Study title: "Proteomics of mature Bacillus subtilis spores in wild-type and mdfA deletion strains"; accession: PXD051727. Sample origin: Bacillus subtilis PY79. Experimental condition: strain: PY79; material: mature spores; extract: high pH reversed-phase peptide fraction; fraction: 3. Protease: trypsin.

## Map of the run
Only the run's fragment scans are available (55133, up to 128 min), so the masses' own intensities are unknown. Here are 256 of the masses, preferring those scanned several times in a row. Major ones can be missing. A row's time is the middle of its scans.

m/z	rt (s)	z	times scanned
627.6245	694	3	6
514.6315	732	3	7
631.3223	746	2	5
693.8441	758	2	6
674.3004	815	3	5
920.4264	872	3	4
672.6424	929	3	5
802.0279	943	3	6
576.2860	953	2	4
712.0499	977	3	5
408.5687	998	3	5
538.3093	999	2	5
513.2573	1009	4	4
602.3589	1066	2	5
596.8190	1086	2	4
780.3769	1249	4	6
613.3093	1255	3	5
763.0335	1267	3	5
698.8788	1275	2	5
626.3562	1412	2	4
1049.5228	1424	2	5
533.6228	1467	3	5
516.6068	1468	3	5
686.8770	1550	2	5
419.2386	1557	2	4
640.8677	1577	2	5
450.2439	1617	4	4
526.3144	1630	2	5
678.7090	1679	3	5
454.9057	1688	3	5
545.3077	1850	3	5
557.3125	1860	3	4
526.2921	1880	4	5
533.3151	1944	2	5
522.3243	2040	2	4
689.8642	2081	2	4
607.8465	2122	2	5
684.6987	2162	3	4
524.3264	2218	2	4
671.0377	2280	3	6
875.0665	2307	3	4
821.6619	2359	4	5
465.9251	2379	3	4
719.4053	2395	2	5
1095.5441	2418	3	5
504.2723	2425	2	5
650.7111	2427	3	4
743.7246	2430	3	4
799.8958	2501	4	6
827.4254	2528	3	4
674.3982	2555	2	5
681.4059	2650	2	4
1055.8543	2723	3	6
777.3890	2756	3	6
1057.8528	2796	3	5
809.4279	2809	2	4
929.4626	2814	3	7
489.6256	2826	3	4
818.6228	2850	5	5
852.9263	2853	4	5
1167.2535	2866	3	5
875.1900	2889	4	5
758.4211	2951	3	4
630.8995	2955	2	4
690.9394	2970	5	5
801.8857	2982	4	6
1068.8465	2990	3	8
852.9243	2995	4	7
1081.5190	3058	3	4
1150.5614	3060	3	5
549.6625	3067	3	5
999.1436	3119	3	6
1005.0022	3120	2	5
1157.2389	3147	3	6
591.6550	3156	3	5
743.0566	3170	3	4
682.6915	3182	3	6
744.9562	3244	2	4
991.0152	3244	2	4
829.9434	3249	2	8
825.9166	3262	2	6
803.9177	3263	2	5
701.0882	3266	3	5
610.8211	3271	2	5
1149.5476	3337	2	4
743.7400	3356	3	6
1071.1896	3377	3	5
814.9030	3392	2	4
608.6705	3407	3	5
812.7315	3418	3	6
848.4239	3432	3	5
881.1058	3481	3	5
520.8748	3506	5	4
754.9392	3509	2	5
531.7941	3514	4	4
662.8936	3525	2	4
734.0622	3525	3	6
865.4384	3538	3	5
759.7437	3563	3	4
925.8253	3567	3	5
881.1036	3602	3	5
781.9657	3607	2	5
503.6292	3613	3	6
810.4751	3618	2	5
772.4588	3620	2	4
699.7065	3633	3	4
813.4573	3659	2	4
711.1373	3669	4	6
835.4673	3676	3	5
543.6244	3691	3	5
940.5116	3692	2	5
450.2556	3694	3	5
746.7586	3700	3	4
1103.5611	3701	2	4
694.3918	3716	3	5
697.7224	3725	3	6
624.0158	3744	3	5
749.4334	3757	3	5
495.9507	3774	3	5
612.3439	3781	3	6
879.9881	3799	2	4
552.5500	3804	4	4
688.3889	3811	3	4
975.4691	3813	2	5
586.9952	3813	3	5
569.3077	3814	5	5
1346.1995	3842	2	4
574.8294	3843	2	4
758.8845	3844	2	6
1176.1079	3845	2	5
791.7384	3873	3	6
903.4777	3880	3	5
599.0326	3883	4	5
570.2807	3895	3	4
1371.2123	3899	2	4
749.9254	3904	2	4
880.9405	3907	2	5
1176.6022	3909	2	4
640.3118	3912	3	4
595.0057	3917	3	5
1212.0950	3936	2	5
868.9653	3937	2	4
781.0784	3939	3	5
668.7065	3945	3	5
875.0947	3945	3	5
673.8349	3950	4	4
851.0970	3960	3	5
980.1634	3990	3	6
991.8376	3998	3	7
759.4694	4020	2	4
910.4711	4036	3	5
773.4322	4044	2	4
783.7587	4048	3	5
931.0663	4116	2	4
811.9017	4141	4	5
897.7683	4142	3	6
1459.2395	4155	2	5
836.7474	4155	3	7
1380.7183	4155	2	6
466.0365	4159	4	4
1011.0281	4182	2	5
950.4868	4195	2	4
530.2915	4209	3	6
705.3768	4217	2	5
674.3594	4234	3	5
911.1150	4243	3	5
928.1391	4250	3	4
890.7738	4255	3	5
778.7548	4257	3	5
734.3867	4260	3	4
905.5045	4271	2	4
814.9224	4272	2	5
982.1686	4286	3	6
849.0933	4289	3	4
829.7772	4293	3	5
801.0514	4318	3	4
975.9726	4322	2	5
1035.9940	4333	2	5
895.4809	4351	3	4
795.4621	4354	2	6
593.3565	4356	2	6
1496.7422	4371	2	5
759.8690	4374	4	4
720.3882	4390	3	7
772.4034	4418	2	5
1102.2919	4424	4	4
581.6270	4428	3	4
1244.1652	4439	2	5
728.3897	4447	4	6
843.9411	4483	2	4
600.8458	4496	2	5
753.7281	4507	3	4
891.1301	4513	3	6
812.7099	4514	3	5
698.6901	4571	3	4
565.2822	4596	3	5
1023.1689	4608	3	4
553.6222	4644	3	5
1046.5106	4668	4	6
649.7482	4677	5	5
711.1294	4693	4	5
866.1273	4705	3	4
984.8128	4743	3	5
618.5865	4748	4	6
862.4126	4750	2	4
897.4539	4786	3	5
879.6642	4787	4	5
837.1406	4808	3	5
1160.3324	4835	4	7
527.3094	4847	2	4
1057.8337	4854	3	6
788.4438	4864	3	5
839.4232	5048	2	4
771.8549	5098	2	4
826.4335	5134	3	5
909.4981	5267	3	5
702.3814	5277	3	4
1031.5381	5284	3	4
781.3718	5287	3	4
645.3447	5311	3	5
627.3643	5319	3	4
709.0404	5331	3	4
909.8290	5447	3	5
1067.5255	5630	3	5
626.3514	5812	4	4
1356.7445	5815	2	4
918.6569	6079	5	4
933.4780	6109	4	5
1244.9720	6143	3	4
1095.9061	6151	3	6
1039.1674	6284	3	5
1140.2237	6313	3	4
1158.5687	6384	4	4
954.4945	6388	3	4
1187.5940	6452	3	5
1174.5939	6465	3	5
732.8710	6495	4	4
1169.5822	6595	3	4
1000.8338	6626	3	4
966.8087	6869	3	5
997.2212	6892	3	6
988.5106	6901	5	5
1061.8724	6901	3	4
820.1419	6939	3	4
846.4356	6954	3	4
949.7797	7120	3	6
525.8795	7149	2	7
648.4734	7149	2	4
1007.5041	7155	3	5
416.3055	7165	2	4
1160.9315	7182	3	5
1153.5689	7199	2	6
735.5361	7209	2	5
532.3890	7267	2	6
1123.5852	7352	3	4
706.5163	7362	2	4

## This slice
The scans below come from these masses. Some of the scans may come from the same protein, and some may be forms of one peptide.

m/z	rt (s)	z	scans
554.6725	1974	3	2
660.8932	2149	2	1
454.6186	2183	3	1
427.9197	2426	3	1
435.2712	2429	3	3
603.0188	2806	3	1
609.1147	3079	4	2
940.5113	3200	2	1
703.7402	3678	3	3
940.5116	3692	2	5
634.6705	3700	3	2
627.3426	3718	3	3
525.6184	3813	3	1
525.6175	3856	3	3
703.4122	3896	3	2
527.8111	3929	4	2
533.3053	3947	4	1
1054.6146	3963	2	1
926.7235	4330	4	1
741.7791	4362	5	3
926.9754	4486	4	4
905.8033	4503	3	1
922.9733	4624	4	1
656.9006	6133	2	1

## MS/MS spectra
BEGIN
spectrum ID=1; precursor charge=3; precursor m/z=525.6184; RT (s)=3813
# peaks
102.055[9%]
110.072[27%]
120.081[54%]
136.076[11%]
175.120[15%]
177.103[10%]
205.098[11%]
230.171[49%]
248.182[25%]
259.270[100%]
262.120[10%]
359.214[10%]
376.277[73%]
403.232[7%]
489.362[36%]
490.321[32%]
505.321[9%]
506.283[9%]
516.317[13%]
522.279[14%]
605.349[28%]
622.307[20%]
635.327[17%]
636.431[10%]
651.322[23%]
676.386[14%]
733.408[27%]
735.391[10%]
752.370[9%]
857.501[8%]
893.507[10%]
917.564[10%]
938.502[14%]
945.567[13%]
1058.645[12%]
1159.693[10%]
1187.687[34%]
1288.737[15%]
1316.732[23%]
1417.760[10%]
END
ID: [TMT6plex]-FEELSSHLVER (99%)
Protein: Chaperone protein DnaK (dnaK, P17820)
Interpreted peaks:
  175.120 y1
  403.232 y3
  516.317 y4
  506.283 b2
  635.327 b3
  102.055 immonium E
  110.072 immonium H
  120.081 immonium F
  230.171 cleaved tag

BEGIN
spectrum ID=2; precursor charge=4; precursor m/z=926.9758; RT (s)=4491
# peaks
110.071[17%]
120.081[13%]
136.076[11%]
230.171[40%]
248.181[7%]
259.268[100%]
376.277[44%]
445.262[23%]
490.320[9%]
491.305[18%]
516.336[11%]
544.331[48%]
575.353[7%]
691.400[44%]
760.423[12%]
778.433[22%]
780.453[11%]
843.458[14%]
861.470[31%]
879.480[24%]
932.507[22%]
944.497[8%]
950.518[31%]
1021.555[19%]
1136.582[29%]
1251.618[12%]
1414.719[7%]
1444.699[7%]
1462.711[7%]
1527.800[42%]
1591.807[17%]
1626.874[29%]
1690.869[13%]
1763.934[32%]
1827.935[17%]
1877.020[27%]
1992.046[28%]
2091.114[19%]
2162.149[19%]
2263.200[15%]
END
ID: [TMT6plex]-SQVFSTAADNQTAVDIHVLQGERPM[Oxidation]SADN[Deamidated]K[TMT6plex] (75%)
Protein: Chaperone protein DnaK (dnaK, P17820), if the peptide is right
Interpreted peaks:
  376.277 y1
  491.305 y2
  1591.807 y12
  1690.869 y13
  1827.935 y14
  445.262 b2
  544.331 b3
  691.400 b4
  778.433 b5
  879.480 b6
  950.518 b7
  1021.555 b8
  1136.582 b9
  944.497 y7-64
  1414.719 y11-64
  1527.800 y12-64
  1626.874 y13-64
  1763.934 y14-64
  1877.020 y15-64
  1992.046 y16-64
  2091.114 y17-64
  2162.149 y18-64
  2263.200 y19-64
  760.423 b5-18
  861.470 b6-18
  932.507 b7-18
  1462.711 b12-17
  516.336 a3
  110.071 immonium H
  120.081 immonium F
  230.171 cleaved tag

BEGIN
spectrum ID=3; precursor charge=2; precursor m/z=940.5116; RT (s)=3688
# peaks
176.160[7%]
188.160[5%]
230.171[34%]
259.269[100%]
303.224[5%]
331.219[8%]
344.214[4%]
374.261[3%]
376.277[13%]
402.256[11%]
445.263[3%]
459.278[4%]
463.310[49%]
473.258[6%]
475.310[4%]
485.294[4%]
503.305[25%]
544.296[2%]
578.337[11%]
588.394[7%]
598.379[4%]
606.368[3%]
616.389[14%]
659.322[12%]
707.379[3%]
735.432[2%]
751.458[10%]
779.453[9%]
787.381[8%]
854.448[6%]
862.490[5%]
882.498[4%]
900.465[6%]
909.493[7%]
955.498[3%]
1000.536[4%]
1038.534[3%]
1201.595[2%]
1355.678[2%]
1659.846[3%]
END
ID: [TMT6plex]-NEADQLVFQTEK[TMT6plex] (90%)
Protein: Chaperone protein DnaK (dnaK, P17820)
Interpreted peaks:
  376.277 y1
  606.368 y3
  344.214 b1
  473.258 b2
  544.296 b3
  659.322 b4
  787.381 b5
  900.465 b6
  445.263 a2
  230.171 cleaved tag

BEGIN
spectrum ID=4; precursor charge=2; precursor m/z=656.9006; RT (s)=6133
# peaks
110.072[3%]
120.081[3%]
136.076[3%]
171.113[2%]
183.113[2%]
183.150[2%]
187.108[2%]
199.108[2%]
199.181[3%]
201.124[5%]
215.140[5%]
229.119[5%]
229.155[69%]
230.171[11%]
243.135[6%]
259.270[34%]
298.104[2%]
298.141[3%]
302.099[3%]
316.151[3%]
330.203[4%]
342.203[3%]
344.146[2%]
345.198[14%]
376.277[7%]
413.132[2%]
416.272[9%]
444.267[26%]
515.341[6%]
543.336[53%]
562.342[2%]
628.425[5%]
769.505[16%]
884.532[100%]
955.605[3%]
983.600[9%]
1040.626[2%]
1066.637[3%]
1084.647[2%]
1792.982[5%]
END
ID: [TMT6plex]-DVVLLDVTPL (99%)
Protein: Chaperone protein DnaK (dnaK, P17820)
Interpreted peaks:
  229.155 y2
  330.203 y3
  345.198 b1
  444.267 b2
  543.336 b3
  769.505 b5
  884.532 b6
  983.600 b7
  1084.647 b8
  1066.637 b8-18
  416.272 a2
  515.341 a3
  955.605 a7
  171.113 int TP-28
  183.113 int VT-18
  199.108 int TP
  201.124 int VT
  229.119 int LD
  298.141 int DVT-18
  316.151 int DVT
  342.203 int LLD
  230.171 cleaved tag

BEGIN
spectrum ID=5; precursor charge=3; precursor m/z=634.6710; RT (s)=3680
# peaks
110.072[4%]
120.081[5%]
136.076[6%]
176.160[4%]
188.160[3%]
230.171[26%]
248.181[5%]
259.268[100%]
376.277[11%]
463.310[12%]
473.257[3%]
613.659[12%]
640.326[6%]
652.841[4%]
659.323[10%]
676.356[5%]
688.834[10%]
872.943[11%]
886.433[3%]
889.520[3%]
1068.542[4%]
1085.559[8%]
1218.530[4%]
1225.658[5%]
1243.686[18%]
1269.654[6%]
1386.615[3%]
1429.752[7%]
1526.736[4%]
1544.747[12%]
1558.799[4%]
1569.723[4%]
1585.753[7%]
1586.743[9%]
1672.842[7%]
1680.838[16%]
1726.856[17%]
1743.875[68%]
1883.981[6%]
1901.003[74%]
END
ID: no confident match

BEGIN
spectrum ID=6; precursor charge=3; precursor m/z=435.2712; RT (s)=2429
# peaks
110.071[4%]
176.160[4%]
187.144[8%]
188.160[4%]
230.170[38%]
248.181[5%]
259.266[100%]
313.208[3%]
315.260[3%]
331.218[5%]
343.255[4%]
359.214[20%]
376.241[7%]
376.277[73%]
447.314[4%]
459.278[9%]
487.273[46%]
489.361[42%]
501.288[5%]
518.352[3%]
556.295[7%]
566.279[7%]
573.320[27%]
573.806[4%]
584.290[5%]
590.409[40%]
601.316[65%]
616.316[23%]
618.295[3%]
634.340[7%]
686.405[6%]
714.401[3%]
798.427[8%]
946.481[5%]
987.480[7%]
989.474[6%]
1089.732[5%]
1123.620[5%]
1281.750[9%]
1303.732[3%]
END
ID: [TMT6plex]-EQNITIK[TMT6plex] (99%)
Protein: Chaperone protein DnaK (dnaK, P17820)
Interpreted peaks:
  376.277 y1
  489.361 y2
  590.409 y3
  359.214 b1
  487.273 b2
  601.316 b3
  714.401 b4
  584.290 b3-17
  798.427 b5-17
  331.218 a1
  459.278 a2
  573.320 a3
  686.405 a4
  230.170 cleaved tag

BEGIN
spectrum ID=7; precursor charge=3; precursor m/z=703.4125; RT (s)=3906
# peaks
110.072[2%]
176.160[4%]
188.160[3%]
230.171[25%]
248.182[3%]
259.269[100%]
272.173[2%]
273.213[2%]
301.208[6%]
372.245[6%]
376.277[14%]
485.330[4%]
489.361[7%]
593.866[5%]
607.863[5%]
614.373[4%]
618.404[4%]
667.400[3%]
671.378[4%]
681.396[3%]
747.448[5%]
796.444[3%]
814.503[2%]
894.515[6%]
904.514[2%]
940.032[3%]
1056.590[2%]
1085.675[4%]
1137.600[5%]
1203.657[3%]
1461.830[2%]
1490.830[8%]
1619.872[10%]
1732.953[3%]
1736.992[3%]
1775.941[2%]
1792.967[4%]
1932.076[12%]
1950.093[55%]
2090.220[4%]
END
ID: [TMT6plex]-AAIEK[TMT6plex]NEFEEIK[TMT6plex] (99%)
Protein: Chaperone protein DnaK (dnaK, P17820)
Interpreted peaks:
  376.277 y1
  489.361 y2
  618.404 y3
  747.448 y4
  894.515 y5
  1137.600 y7
  1736.992 y10
  904.514 y11^2+
  301.208 b1
  372.245 b2
  485.330 b3
  614.373 b4
  1085.675 b6
  607.863 b7^2+
  681.396 b8^2+
  1490.830 b9
  1619.872 b10
  1732.953 b11
  273.213 a1
  230.171 cleaved tag

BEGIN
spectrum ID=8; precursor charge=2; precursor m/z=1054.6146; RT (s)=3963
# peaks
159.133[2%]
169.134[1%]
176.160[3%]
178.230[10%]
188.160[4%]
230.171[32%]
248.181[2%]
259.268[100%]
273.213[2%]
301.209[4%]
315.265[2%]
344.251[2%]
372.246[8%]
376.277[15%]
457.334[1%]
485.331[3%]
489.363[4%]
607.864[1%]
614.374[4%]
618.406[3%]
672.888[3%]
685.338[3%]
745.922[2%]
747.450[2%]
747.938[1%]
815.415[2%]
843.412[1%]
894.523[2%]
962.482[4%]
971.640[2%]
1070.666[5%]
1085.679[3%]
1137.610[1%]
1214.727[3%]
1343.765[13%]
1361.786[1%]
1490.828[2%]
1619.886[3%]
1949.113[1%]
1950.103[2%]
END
The same neutral mass as scan 7, at another charge. The peaks in common include that scan's b9, b10, y1, y2, y3, y4, y5 and y7.
ID: [TMT6plex]-AAIEK[TMT6plex]NEFEEIK[TMT6plex] (99%)
Protein: Chaperone protein DnaK (dnaK, P17820)
Interpreted peaks:
  376.277 y1
  489.363 y2
  618.406 y3
  747.450 y4
  894.523 y5
  1137.610 y7
  747.938 y8^2+
  301.209 b1
  372.246 b2
  485.331 b3
  614.374 b4
  971.640 b5
  1085.679 b6
  1214.727 b7
  607.864 b7^2+
  1361.786 b8
  1490.828 b9
  745.922 b9^2+
  1619.886 b10
  672.888 b8-17^2+
  273.213 a1
  344.251 a2
  457.334 a3
  230.171 cleaved tag

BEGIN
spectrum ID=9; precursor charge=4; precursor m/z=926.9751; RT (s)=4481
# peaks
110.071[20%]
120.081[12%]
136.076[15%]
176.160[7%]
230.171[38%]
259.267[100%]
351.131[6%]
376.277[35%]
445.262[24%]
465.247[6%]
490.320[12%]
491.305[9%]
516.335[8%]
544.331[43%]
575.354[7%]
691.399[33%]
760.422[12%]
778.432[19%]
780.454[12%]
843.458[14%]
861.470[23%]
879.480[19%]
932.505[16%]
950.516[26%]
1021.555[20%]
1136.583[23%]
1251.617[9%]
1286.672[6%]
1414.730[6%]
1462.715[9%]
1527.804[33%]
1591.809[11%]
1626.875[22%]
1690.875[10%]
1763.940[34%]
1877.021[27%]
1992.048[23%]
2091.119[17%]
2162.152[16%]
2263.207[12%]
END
ID: [TMT6plex]-SQVFSTAADNQTAVDIHVLQGERPM[Oxidation]SADN[Deamidated]K[TMT6plex] (70%); alternatively [TMT6plex]-SQVFSTAADNQTAVDIHVLQGERPM[Oxidation]SADNK[TMT6plex] as its M+1 isotope (5%); alternatively [TMT6plex]-SQVFSTAADNQTAVDIHVLQ[Deamidated]GERPM[Oxidation]SADNK[TMT6plex] (5%); alternatively [TMT6plex]-SQVFSTAADN[Deamidated]QTAVDIHVLQGERPM[Oxidation]SADNK[TMT6plex] (5%)
Protein: Chaperone protein DnaK (dnaK, P17820)
Interpreted peaks for the first candidate:
  376.277 y1
  491.305 y2
  1591.809 y12
  1690.875 y13
  445.262 b2
  544.331 b3
  691.399 b4
  778.432 b5
  879.480 b6
  950.516 b7
  1021.555 b8
  1136.583 b9
  1527.804 y12-64
  1626.875 y13-64
  1763.940 y14-64
  1877.021 y15-64
  1992.048 y16-64
  2091.119 y17-64
  2162.152 y18-64
  2263.207 y19-64
  760.422 b5-18
  861.470 b6-18
  932.505 b7-18
  1462.715 b12-17
  516.335 a3
  465.247 int VDIH
  110.071 immonium H
  120.081 immonium F
  230.171 cleaved tag

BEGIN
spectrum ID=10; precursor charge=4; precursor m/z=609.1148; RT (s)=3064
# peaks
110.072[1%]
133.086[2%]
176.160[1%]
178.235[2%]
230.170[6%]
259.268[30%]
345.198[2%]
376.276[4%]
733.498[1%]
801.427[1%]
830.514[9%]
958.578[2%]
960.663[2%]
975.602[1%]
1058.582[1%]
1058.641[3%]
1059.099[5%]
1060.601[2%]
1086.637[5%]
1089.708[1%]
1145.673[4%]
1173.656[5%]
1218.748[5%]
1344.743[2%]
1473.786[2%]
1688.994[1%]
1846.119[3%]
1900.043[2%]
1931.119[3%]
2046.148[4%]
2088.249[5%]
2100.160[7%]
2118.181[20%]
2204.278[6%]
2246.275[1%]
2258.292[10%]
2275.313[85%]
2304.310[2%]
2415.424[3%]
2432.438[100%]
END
ID: [TMT6plex]-DLEGK[TMT6plex]VDEEQVK[TMT6plex]K[TMT6plex] (90%)
Protein: Chaperone protein DnaK (dnaK, P17820)
Interpreted peaks:
  376.276 y1
  960.663 y4
  1089.708 y5
  1218.748 y6
  345.198 b1
  1344.743 b8
  1473.786 b9
  801.427 b10^2+
  230.170 cleaved tag

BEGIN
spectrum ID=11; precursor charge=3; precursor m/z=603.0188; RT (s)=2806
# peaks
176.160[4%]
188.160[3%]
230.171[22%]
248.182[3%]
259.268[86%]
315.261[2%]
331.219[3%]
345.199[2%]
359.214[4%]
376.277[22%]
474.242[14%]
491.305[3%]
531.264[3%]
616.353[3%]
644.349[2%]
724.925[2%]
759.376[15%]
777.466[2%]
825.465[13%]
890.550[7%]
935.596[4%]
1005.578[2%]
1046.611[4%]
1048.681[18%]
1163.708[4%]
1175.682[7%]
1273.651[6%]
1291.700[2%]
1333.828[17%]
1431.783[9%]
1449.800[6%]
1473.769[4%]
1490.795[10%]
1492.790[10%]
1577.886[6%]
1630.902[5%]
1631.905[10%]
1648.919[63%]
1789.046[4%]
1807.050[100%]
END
ID: [TMT6plex]-EN[Deamidated]GIDLSK[TMT6plex]DK[TMT6plex] (99%)
Protein: Chaperone protein DnaK (dnaK, P17820)
Interpreted peaks:
  376.277 y1
  491.305 y2
  935.596 y4
  1048.681 y5
  1163.708 y6
  1333.828 y8
  724.925 y9^2+
  359.214 b1
  474.242 b2
  531.264 b3
  644.349 b4
  759.376 b5
  1431.783 b9
  331.219 a1
  616.353 a4
  1807.050 prec
  230.171 cleaved tag

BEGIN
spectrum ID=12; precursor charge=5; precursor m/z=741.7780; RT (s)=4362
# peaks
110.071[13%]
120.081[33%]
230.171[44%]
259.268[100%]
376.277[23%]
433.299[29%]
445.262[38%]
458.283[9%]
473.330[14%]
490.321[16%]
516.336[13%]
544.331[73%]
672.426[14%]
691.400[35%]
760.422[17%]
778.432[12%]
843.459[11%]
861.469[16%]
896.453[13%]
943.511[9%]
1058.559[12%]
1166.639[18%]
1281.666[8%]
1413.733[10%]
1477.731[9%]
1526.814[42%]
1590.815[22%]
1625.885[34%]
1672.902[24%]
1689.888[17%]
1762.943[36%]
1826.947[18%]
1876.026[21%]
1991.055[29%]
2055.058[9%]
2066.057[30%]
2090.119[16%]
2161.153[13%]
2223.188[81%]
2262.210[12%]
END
ID: [TMT6plex]-SQVFSTAADN[Deamidated]QTAVDIHVLQGERPM[Oxidation]SADNK[TMT6plex] (55%); alternatively [TMT6plex]-SQVFSTAADNQTAVDIHVLQGERPM[Oxidation]SADNK[TMT6plex] as its M+1 isotope (25%); alternatively [TMT6plex]-SQVFSTAADNQ[Deamidated]TAVDIHVLQGERPM[Oxidation]SADNK[TMT6plex] (15%)
Protein: Chaperone protein DnaK (dnaK, P17820)
Interpreted peaks for the first candidate:
  376.277 y1
  490.321 y2
  1477.731 y11
  1590.815 y12
  1689.888 y13
  1826.947 y14
  2055.058 y16
  445.262 b2
  544.331 b3
  691.400 b4
  778.432 b5
  943.511 y7-64
  1413.733 y11-64
  1526.814 y12-64
  1625.885 y13-64
  1762.943 y14-64
  1876.026 y15-64
  1991.055 y16-64
  2090.119 y17-64
  2161.153 y18-64
  2262.210 y19-64
  760.422 b5-18
  861.469 b6-18
  516.336 a3
  110.071 immonium H
  120.081 immonium F
  230.171 cleaved tag

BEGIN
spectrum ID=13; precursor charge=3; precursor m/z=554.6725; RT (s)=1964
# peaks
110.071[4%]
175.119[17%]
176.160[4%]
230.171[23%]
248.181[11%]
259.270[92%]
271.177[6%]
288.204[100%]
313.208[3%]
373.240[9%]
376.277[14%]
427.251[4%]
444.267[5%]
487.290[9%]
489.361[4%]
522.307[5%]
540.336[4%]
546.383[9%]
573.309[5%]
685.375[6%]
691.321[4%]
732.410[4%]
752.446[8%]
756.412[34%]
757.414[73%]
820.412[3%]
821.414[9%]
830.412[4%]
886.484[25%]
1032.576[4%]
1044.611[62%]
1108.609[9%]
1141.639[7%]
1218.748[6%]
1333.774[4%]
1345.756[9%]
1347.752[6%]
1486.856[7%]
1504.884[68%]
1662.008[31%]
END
Relative to scan 10, the neutral mass is about 771.43 Da lighter. Recurring here: scan 10's y1 and y6. Shifted by that mass: scan 10's b8 to 573.309 (b3 here).
ID: [TMT6plex]-VDEEQVK[TMT6plex]K[TMT6plex] (90%)
Protein: Chaperone protein DnaK (dnaK, P17820)
Interpreted peaks:
  376.277 y1
  1218.748 y6
  1333.774 y7
  444.267 b2
  573.309 b3
  830.412 b5
  1662.008 prec
  230.171 cleaved tag

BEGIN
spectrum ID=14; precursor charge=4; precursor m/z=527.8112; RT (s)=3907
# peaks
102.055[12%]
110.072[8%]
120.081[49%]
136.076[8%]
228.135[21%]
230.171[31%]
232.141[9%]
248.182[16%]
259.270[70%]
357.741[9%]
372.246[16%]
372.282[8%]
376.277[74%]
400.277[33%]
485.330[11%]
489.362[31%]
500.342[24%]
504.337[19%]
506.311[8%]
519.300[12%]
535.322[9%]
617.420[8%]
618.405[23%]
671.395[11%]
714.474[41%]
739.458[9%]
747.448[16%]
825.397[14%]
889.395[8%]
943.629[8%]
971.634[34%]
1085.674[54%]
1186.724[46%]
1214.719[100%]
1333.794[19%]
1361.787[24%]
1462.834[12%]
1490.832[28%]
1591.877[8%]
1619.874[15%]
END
The same neutral mass as scan 7, in a different charge state and at about the same time. Recurring here: that scan's b3, b6, b9, b10, y1, y2, y3 and y4.
ID: [TMT6plex]-AAIEK[TMT6plex]NEFEEIK[TMT6plex] (99%)
Protein: Chaperone protein DnaK (dnaK, P17820)
Interpreted peaks:
  376.277 y1
  489.362 y2
  618.405 y3
  747.448 y4
  372.246 b2
  485.330 b3
  971.634 b5
  1085.674 b6
  1214.719 b7
  1361.787 b8
  1490.832 b9
  1619.874 b10
  1186.724 a7
  1333.794 a8
  1462.834 a9
  1591.877 a10
  102.055 immonium E
  120.081 immonium F
  230.171 cleaved tag

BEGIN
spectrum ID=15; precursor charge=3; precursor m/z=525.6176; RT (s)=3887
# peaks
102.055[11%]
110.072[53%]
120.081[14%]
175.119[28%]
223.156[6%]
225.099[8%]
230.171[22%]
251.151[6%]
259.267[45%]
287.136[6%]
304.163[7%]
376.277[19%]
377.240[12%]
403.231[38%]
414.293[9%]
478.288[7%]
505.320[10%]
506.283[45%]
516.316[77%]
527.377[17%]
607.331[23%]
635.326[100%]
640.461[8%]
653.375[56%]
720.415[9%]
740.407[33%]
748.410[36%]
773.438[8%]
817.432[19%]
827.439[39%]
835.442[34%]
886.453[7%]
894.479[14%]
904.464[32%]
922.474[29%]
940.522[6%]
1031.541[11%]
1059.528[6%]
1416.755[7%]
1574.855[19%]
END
The same precursor as scan 1. Shared peaks include that scan's b2, b3, y1, y3 and y4.
ID: [TMT6plex]-FEELSSHLVER (99%)
Protein: Chaperone protein DnaK (dnaK, P17820)
Interpreted peaks:
  175.119 y1
  304.163 y2
  403.231 y3
  516.316 y4
  653.375 y5
  740.407 y6
  827.439 y7
  940.522 y8
  377.240 b1
  506.283 b2
  635.326 b3
  748.410 b4
  835.442 b5
  922.474 b6
  1059.528 b7
  287.136 y2-17
  817.432 b5-18
  904.464 b6-18
  478.288 a2
  607.331 a3
  720.415 a4
  894.479 a6
  1031.541 a7
  223.156 int HL-28
  225.099 int SH
  251.151 int HL
  102.055 immonium E
  110.072 immonium H
  120.081 immonium F
  230.171 cleaved tag

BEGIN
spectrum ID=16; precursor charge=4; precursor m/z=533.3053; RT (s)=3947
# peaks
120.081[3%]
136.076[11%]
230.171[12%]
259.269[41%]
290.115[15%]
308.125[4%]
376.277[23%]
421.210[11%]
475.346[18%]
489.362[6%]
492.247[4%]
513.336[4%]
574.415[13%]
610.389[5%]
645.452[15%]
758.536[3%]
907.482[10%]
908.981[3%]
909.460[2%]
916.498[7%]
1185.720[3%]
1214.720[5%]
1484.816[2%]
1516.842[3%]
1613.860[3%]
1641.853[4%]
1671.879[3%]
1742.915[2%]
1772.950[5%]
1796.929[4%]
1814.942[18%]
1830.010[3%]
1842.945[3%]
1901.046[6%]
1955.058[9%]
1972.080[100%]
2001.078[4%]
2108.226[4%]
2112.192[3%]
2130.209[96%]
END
ID: unidentified

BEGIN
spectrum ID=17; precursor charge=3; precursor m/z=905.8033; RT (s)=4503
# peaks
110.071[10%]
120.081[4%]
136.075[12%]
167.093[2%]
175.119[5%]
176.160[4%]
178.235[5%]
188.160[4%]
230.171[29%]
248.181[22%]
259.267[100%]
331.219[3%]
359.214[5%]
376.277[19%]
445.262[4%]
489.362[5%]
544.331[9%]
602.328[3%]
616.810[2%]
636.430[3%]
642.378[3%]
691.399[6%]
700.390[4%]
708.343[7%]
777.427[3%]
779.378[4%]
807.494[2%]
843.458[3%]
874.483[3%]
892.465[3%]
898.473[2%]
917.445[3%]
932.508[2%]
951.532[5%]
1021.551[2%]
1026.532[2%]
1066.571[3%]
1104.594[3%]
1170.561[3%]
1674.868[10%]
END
ID: [TMT6plex]-SQVFSTAADNQTAVDIHVLQGER (90%)
Protein: Chaperone protein DnaK (dnaK, P17820)
Interpreted peaks:
  175.119 y1
  602.328 y5
  951.532 y8
  1066.571 y9
  445.262 b2
  544.331 b3
  691.399 b4
  1021.551 b8
  932.508 b7-18
  110.071 immonium H
  120.081 immonium F
  230.171 cleaved tag

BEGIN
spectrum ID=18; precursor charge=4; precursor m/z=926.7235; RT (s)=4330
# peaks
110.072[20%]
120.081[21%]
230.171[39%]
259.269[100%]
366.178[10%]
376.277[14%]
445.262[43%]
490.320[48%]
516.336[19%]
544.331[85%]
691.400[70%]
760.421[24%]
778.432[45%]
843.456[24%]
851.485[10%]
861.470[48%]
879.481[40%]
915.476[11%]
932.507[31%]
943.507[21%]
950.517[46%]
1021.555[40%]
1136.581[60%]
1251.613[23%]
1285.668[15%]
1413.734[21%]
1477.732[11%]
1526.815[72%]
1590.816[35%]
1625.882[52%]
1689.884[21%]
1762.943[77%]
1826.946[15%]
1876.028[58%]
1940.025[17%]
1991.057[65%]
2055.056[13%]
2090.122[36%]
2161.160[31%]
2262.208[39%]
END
Compared with scan 17, the neutral mass is about 988.48 Da heavier. Shared peaks include that scan's b2, b3, b4 and b8. Moved by the same mass: that scan's y5 to 1590.816 (y12 here), y8 to 1940.025 (y15 here), y9 to 2055.056 (y16 here).
ID: [TMT6plex]-SQVFSTAADNQTAVDIHVLQGERPM[Oxidation]SADNK[TMT6plex] (99%)
Protein: Chaperone protein DnaK (dnaK, P17820)
Interpreted peaks:
  376.277 y1
  490.320 y2
  1477.732 y11
  1590.816 y12
  1689.884 y13
  1826.946 y14
  1940.025 y15
  2055.056 y16
  445.262 b2
  544.331 b3
  691.400 b4
  778.432 b5
  879.481 b6
  950.517 b7
  1021.555 b8
  1136.581 b9
  943.507 y7-64
  1285.668 y10-64
  1413.734 y11-64
  1526.815 y12-64
  1625.882 y13-64
  1762.943 y14-64
  1876.028 y15-64
  1991.057 y16-64
  2090.122 y17-64
  2161.160 y18-64
  2262.208 y19-64
  760.421 b5-18
  861.470 b6-18
  932.507 b7-18
  516.336 a3
  851.485 a6
  366.178 int DIH
  110.072 immonium H
  120.081 immonium F
  230.171 cleaved tag

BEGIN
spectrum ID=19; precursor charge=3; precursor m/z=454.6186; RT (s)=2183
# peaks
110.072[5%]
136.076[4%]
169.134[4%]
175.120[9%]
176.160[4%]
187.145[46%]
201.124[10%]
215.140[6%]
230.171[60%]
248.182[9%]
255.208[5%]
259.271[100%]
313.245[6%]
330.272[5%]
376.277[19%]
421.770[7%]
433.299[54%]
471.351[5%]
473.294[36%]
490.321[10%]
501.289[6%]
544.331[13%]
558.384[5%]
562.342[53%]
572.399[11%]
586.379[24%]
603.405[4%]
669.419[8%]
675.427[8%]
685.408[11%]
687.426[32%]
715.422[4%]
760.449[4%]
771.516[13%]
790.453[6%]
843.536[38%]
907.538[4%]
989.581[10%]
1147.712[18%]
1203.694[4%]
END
ID: TLK[TMT6plex]DLEGK[TMT6plex] (99%)
Protein: Chaperone protein DnaK (dnaK, P17820)
Interpreted peaks:
  376.277 y1
  433.299 y2
  562.342 y3
  675.427 y4
  790.453 y5
  1147.712 y6
  215.140 b2
  572.399 b3
  687.426 b4
  544.331 y3-18
  669.419 b4-18
  187.145 a2
  471.351 int LK[TMT6plex]
  473.294 int K[TMT6plex]D
  586.379 int LK[TMT6plex]D
  715.422 int K[TMT6plex]DLE
  230.171 cleaved tag

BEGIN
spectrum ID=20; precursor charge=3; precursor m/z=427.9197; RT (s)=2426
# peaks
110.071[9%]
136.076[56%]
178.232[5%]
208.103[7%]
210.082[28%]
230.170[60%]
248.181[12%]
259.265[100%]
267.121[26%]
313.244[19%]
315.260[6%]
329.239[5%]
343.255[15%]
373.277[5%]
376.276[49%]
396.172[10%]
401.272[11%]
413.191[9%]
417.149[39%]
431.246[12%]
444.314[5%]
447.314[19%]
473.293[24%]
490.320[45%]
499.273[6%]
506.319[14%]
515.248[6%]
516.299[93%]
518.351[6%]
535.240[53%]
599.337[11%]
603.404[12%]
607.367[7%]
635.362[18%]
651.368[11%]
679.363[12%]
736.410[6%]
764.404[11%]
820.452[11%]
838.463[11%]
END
ID: [TMT6plex]-LYEEAAK[TMT6plex] (99%)
Protein: Chaperone protein DnaK (dnaK, P17820)
Interpreted peaks:
  376.276 y1
  447.314 y2
  518.351 y3
  343.255 b1
  506.319 b2
  635.362 b3
  764.404 b4
  315.260 a1
  607.367 a3
  736.410 a4
  136.076 immonium Y
  230.170 cleaved tag

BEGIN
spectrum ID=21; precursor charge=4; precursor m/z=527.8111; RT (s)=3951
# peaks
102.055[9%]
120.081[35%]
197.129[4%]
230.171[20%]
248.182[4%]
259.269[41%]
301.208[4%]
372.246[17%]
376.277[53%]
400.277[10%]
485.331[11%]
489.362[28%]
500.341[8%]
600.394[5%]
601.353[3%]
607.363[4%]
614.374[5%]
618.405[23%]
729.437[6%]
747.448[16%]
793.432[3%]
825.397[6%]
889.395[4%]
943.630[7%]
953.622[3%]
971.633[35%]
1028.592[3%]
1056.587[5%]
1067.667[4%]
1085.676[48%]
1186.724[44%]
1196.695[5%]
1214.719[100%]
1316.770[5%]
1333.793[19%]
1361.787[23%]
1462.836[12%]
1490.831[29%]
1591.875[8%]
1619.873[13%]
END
Same neutral mass as scan 7, in a different charge state. The peaks in common include scan 7's b4, b6, b9, b10, y1, y2, y3 and y4.
ID: [TMT6plex]-AAIEK[TMT6plex]NEFEEIK[TMT6plex] (99%)
Protein: Chaperone protein DnaK (dnaK, P17820)
Interpreted peaks:
  376.277 y1
  489.362 y2
  618.405 y3
  747.448 y4
  301.208 b1
  372.246 b2
  485.331 b3
  614.374 b4
  971.633 b5
  1085.676 b6
  1214.719 b7
  1361.787 b8
  1490.831 b9
  1619.873 b10
  600.394 y3-18
  729.437 y4-18
  953.622 b5-18
  1067.667 b6-18
  1186.724 a7
  1333.793 a8
  1462.836 a9
  1591.875 a10
  601.353 int EK[TMT6plex]N
  102.055 immonium E
  120.081 immonium F
  230.171 cleaved tag

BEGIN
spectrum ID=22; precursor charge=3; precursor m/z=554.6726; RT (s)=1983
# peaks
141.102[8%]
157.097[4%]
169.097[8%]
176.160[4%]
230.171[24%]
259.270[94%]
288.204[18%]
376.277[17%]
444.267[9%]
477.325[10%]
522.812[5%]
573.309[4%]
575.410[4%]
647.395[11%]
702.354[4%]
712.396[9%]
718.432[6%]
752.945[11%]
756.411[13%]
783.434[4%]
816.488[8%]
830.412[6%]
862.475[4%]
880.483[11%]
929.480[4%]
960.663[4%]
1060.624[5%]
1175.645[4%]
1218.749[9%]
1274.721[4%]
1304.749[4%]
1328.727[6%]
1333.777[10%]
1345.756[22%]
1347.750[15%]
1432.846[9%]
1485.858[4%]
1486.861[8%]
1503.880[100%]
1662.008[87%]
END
Same precursor as scan 13 and at about the same time. The peaks in common include scan 13's b2, b3, b5, y1, y6 and y7.
ID: [TMT6plex]-VDEEQVK[TMT6plex]K[TMT6plex] (90%)
Protein: Chaperone protein DnaK (dnaK, P17820)
Interpreted peaks:
  376.277 y1
  960.663 y4
  1218.749 y6
  1333.777 y7
  444.267 b2
  573.309 b3
  702.354 b4
  830.412 b5
  929.480 b6
  1662.008 prec
  230.171 cleaved tag

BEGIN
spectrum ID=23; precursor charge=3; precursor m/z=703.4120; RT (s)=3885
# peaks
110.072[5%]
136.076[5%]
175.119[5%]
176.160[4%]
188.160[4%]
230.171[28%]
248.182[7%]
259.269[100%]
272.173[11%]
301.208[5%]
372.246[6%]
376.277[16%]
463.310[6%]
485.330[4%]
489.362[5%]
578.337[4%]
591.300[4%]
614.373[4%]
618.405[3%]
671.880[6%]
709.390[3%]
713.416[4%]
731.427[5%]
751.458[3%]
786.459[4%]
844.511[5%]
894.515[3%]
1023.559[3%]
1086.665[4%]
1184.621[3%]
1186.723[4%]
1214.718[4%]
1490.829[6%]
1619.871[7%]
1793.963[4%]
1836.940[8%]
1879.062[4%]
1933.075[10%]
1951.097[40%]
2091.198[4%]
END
The same neutral mass as scan 8, in a different charge state. The peaks in common include scan 8's b4, b7, b9, b10, y1, y2, y3 and y5.
ID: [TMT6plex]-AAIEK[TMT6plex]NEFEEIK[TMT6plex] (99%)
Protein: Chaperone protein DnaK (dnaK, P17820)
Interpreted peaks:
  376.277 y1
  489.362 y2
  618.405 y3
  894.515 y5
  1023.559 y6
  301.208 b1
  372.246 b2
  485.330 b3
  614.373 b4
  1214.718 b7
  1490.829 b9
  1619.871 b10
  1186.723 a7
  230.171 cleaved tag

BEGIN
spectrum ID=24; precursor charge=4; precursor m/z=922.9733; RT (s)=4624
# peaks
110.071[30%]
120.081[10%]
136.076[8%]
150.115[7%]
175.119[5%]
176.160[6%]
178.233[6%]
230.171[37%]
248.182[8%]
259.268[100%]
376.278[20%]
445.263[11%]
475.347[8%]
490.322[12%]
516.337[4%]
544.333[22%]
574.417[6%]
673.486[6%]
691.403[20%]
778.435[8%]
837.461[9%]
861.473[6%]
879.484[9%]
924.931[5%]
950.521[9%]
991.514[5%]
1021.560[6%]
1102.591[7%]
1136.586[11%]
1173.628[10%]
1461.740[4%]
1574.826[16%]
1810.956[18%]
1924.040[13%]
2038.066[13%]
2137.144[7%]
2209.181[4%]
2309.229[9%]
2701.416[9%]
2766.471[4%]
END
ID: [TMT6plex]-SQVFSTAADNQTAVDIHVLQGERPMSADNK[TMT6plex] as its M+1 isotope (60%); alternatively [TMT6plex]-SQVFSTAADN[Deamidated]QTAVDIHVLQGERPMSADNK[TMT6plex] (30%); alternatively [TMT6plex]-SQVFSTAADNQ[Deamidated]TAVDIHVLQGERPMSADNK[TMT6plex] (10%)
Protein: Chaperone protein DnaK (dnaK, P17820)
Interpreted peaks for the first candidate:
  376.278 y1
  490.322 y2
  991.514 y7
  1461.740 y11
  1574.826 y12
  1810.956 y14
  1924.040 y15
  2209.181 y18
  445.263 b2
  544.333 b3
  691.403 b4
  778.435 b5
  879.484 b6
  950.521 b7
  1021.560 b8
  1136.586 b9
  861.473 b6-18
  516.337 a3
  110.071 immonium H
  120.081 immonium F
  230.171 cleaved tag

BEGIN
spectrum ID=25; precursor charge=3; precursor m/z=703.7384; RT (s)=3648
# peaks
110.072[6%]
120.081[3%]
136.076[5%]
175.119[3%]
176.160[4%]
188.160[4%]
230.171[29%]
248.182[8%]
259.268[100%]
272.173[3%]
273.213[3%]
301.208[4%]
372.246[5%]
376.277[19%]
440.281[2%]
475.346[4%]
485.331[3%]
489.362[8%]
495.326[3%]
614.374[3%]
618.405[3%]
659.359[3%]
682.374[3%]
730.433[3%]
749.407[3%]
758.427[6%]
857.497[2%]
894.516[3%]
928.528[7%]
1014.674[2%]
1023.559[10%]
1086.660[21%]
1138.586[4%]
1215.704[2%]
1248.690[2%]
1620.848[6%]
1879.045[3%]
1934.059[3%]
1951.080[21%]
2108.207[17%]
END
Against scan 14, this peptide measures about 0.98 Da heavier. Shared peaks include scan 14's b2, b3, y1, y2 and y3. Moved by the same mass: scan 14's b6 to 1086.660, b7 to 1215.704, b10 to 1620.848.
ID: [TMT6plex]-AAIEK[TMT6plex]N[Deamidated]EFEEIK[TMT6plex] (99%)
Protein: Chaperone protein DnaK (dnaK, P17820)
Interpreted peaks:
  376.277 y1
  489.362 y2
  618.405 y3
  894.516 y5
  1023.559 y6
  1138.586 y7
  301.208 b1
  372.246 b2
  485.331 b3
  614.374 b4
  1086.660 b6
  1215.704 b7
  1620.848 b10
  273.213 a1
  749.407 int K[TMT6plex]N[Deamidated]EF
  120.081 immonium F
  230.171 cleaved tag

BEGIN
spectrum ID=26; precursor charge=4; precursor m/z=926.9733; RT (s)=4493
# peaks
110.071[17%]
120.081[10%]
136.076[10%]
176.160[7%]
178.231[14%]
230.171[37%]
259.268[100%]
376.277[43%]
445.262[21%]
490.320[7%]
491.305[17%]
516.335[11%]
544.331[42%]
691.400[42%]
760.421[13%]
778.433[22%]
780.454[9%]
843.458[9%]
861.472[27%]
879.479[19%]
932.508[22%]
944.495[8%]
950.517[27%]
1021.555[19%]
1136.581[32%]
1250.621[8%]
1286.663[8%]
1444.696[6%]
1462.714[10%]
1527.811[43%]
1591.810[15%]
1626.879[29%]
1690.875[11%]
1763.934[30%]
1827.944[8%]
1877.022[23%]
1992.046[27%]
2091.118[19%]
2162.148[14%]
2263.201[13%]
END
Relative to scan 18, this peptide measures about 1.00 Da heavier. The peaks in common include that scan's b3, b4, b5, b6, b7, b8, b9 and y1. Shifted by that mass: scan 18's y12 to 1591.810, y13 to 1690.875.
ID: [TMT6plex]-SQVFSTAADNQTAVDIHVLQGERPM[Oxidation]SADN[Deamidated]K[TMT6plex] (85%)
Protein: Chaperone protein DnaK (dnaK, P17820)
Interpreted peaks:
  376.277 y1
  491.305 y2
  1591.810 y12
  1690.875 y13
  445.262 b2
  544.331 b3
  691.400 b4
  778.433 b5
  879.479 b6
  950.517 b7
  1021.555 b8
  1136.581 b9
  1250.621 b10
  944.495 y7-64
  1286.663 y10-64
  1527.811 y12-64
  1626.879 y13-64
  1763.934 y14-64
  1877.022 y15-64
  1992.046 y16-64
  2091.118 y17-64
  2162.148 y18-64
  2263.201 y19-64
  760.421 b5-18
  861.472 b6-18
  932.508 b7-18
  1462.714 b12-17
  516.335 a3
  110.071 immonium H
  120.081 immonium F
  230.171 cleaved tag

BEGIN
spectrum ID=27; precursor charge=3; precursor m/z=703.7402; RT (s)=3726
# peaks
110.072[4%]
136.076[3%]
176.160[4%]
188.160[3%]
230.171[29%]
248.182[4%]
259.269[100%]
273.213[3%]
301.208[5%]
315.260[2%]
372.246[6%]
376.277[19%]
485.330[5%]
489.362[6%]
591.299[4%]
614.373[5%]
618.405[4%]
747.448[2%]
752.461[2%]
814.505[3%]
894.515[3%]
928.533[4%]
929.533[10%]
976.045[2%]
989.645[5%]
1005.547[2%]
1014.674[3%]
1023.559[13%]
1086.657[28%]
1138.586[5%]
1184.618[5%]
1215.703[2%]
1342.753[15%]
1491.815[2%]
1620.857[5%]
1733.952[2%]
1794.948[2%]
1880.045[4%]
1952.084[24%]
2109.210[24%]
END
Same precursor as scan 25. The peaks in common include that scan's b7, b10, y1, y2, y3, y5, y6 and y7.
ID: [TMT6plex]-AAIEK[TMT6plex]N[Deamidated]EFEEIK[TMT6plex] (99%)
Protein: Chaperone protein DnaK (dnaK, P17820)
Interpreted peaks:
  376.277 y1
  489.362 y2
  618.405 y3
  747.448 y4
  894.515 y5
  1023.559 y6
  1138.586 y7
  301.208 b1
  372.246 b2
  485.330 b3
  614.373 b4
  1086.657 b6
  1215.703 b7
  1491.815 b9
  1620.857 b10
  1733.952 b11
  1005.547 y6-18
  273.213 a1
  2109.210 prec
  230.171 cleaved tag

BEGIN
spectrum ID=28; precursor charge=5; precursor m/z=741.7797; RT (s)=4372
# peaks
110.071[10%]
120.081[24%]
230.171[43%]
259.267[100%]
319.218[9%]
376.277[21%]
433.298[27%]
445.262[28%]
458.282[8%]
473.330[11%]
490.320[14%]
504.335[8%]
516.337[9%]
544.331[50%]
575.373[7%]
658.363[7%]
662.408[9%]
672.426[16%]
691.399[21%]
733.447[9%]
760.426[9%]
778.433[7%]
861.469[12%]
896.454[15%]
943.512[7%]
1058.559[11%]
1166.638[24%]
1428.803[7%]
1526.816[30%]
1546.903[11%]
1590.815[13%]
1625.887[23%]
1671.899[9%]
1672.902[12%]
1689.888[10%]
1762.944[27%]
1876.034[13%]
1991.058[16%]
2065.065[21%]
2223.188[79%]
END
ID: [TMT6plex]-SQVFSTAADNQTAVDIHVLQGERPM[Oxidation]SADNK[TMT6plex] as its M+1 isotope (60%); alternatively [TMT6plex]-SQVFSTAADN[Deamidated]QTAVDIHVLQGERPM[Oxidation]SADNK[TMT6plex] (25%); alternatively [TMT6plex]-SQVFSTAADNQ[Deamidated]TAVDIHVLQGERPM[Oxidation]SADNK[TMT6plex] (5%)
Protein: Chaperone protein DnaK (dnaK, P17820)
Interpreted peaks for the first candidate:
  376.277 y1
  490.320 y2
  1590.815 y12
  1689.888 y13
  445.262 b2
  544.331 b3
  691.399 b4
  778.433 b5
  943.512 y7-64
  1526.816 y12-64
  1625.887 y13-64
  1762.944 y14-64
  1876.034 y15-64
  1991.058 y16-64
  760.426 b5-18
  861.469 b6-18
  516.337 a3
  110.071 immonium H
  120.081 immonium F
  230.171 cleaved tag

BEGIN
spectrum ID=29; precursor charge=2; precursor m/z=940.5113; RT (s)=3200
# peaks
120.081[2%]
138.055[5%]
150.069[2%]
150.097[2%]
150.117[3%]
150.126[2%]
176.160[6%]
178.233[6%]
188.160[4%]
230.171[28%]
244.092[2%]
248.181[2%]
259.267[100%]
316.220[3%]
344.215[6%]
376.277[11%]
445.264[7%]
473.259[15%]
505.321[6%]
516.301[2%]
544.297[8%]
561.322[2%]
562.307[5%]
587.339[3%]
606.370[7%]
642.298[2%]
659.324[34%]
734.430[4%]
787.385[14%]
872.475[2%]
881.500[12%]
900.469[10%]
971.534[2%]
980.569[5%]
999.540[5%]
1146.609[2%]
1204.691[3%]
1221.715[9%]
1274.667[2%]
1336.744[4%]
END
Same precursor as scan 3, but 8 min earlier. Shared peaks include that scan's b1, b2, b3, b4, b5, b6, y1 and y3.
ID: [TMT6plex]-NEADQLVFQTEK[TMT6plex] (99%)
Protein: Chaperone protein DnaK (dnaK, P17820)
Interpreted peaks:
  376.277 y1
  505.321 y2
  606.370 y3
  734.430 y4
  881.500 y5
  980.569 y6
  1221.715 y8
  1336.744 y9
  344.215 b1
  473.259 b2
  544.297 b3
  659.324 b4
  787.385 b5
  900.469 b6
  999.540 b7
  1146.609 b8
  1274.667 b9
  1204.691 y8-17
  642.298 b4-17
  316.220 a1
  445.264 a2
  516.301 a3
  872.475 a6
  244.092 int DQ
  120.081 immonium F
  230.171 cleaved tag

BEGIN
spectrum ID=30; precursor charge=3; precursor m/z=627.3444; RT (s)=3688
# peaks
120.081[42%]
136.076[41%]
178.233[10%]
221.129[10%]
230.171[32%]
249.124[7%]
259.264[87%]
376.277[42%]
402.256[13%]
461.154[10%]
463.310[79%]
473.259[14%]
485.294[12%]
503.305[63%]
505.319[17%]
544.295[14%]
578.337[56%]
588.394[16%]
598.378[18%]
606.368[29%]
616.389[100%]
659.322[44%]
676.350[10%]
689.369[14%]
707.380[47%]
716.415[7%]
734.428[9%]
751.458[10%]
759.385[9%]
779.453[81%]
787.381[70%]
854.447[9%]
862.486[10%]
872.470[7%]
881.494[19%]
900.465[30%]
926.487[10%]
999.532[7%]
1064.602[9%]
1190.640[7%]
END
The same neutral mass as scan 3, at another charge and at about the same time. Recurring here: scan 3's b2, b3, b4, b5, b6, y1 and y3.
ID: [TMT6plex]-NEADQLVFQTEK[TMT6plex] (99%)
Protein: Chaperone protein DnaK (dnaK, P17820)
Interpreted peaks:
  376.277 y1
  505.319 y2
  606.368 y3
  734.428 y4
  881.494 y5
  473.259 b2
  544.295 b3
  659.322 b4
  787.381 b5
  900.465 b6
  999.532 b7
  716.415 y4-18
  759.385 a5
  872.470 a6
  120.081 immonium F
  230.171 cleaved tag

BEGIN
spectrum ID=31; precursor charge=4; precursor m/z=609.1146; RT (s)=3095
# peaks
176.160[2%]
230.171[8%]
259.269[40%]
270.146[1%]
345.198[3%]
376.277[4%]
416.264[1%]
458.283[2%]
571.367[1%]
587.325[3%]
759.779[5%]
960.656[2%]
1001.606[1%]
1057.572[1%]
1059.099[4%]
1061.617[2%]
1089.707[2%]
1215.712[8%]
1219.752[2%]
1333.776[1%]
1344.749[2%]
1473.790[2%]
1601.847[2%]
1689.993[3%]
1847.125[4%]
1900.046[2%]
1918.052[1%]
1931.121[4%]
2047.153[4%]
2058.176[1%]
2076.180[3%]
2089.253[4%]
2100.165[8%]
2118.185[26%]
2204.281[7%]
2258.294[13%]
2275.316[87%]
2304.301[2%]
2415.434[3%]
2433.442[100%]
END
Same precursor as scan 10. The peaks in common include scan 10's b1, b8, b9, y1, y4 and y5.
ID: [TMT6plex]-DLEGK[TMT6plex]VDEEQVK[TMT6plex]K[TMT6plex] (90%)
Protein: Chaperone protein DnaK (dnaK, P17820)
Interpreted peaks:
  376.277 y1
  960.656 y4
  1089.707 y5
  1333.776 y7
  1847.125 y10
  2089.253 y12
  345.198 b1
  458.283 b2
  587.325 b3
  1001.606 b5
  1215.712 b7
  1344.749 b8
  1473.790 b9
  1601.847 b10
  2058.176 b12
  2433.442 prec
  230.171 cleaved tag

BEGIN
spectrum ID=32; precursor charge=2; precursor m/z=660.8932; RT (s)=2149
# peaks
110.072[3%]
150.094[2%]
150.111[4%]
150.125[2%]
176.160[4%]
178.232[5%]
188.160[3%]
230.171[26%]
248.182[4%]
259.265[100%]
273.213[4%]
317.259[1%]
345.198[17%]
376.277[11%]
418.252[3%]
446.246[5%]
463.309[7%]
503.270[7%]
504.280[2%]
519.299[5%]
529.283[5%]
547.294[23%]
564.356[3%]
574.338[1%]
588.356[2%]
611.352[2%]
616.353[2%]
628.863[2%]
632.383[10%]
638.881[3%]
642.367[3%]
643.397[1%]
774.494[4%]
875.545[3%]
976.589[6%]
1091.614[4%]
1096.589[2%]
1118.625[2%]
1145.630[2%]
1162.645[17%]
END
ID: [TMT6plex]-N[Deamidated]TTIPTSK[TMT6plex] (99%)
Protein: Chaperone protein DnaK (dnaK, P17820)
Interpreted peaks:
  376.277 y1
  463.309 y2
  564.356 y3
  774.494 y5
  875.545 y6
  976.589 y7
  345.198 b1
  446.246 b2
  547.294 b3
  643.397 y4-18
  529.283 b3-18
  642.367 b4-18
  418.252 a2
  519.299 a3
  230.171 cleaved tag

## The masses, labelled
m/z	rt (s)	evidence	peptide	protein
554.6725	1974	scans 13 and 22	[TMT6plex]-VDEEQVK[TMT6plex]K[TMT6plex]	dnaK
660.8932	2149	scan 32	[TMT6plex]-N[Deamidated]TTIPTSK[TMT6plex]	dnaK
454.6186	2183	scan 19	TLK[TMT6plex]DLEGK[TMT6plex]	dnaK
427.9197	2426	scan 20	[TMT6plex]-LYEEAAK[TMT6plex]	dnaK
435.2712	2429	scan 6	[TMT6plex]-EQNITIK[TMT6plex]	dnaK
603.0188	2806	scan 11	[TMT6plex]-EN[Deamidated]GIDLSK[TMT6plex]DK[TMT6plex]	dnaK
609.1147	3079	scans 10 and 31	[TMT6plex]-DLEGK[TMT6plex]VDEEQVK[TMT6plex]K[TMT6plex]	dnaK
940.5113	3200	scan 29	[TMT6plex]-NEADQLVFQTEK[TMT6plex]	dnaK
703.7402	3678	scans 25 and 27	[TMT6plex]-AAIEK[TMT6plex]N[Deamidated]EFEEIK[TMT6plex]	dnaK
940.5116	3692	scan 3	[TMT6plex]-NEADQLVFQTEK[TMT6plex]	dnaK
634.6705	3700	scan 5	unknown	-
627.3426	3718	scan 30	[TMT6plex]-NEADQLVFQTEK[TMT6plex]	dnaK
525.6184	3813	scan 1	[TMT6plex]-FEELSSHLVER	dnaK
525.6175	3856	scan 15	[TMT6plex]-FEELSSHLVER	dnaK
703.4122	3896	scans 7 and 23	[TMT6plex]-AAIEK[TMT6plex]NEFEEIK[TMT6plex]	dnaK
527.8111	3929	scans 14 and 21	[TMT6plex]-AAIEK[TMT6plex]NEFEEIK[TMT6plex]	dnaK
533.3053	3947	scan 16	unknown	-
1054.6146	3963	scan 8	[TMT6plex]-AAIEK[TMT6plex]NEFEEIK[TMT6plex]	dnaK
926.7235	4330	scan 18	[TMT6plex]-SQVFSTAADNQTAVDIHVLQGERPM[Oxidation]SADNK[TMT6plex]	dnaK
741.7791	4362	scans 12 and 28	[TMT6plex]-SQVFSTAADNQTAVDIHVLQGERPM[Oxidation]SADNK[TMT6plex] as its M+1 isotope (uncertain)	dnaK
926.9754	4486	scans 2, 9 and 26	[TMT6plex]-SQVFSTAADNQTAVDIHVLQGERPM[Oxidation]SADN[Deamidated]K[TMT6plex]	dnaK
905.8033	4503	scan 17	[TMT6plex]-SQVFSTAADNQTAVDIHVLQGER	dnaK
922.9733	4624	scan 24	[TMT6plex]-SQVFSTAADNQTAVDIHVLQGERPMSADNK[TMT6plex] as its M+1 isotope (uncertain)	dnaK
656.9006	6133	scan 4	[TMT6plex]-DVVLLDVTPL	dnaK

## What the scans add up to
- Scans 1, 3, 4, 6, 7, 8, 9, 10, 11, 12, 13, 14, 15, 17, 18, 19, 20, 21, 22, 23, 24, 25, 26, 27, 28, 29, 30, 31 and 32: 13 peptides of Chaperone protein DnaK (dnaK, P17820). These scans cover residues 217-226, 275-285, 358-367, 385-422, 466-472, 507-534, 544-555 and 572-578 of its 611 residues. Scan 2 may belong here too.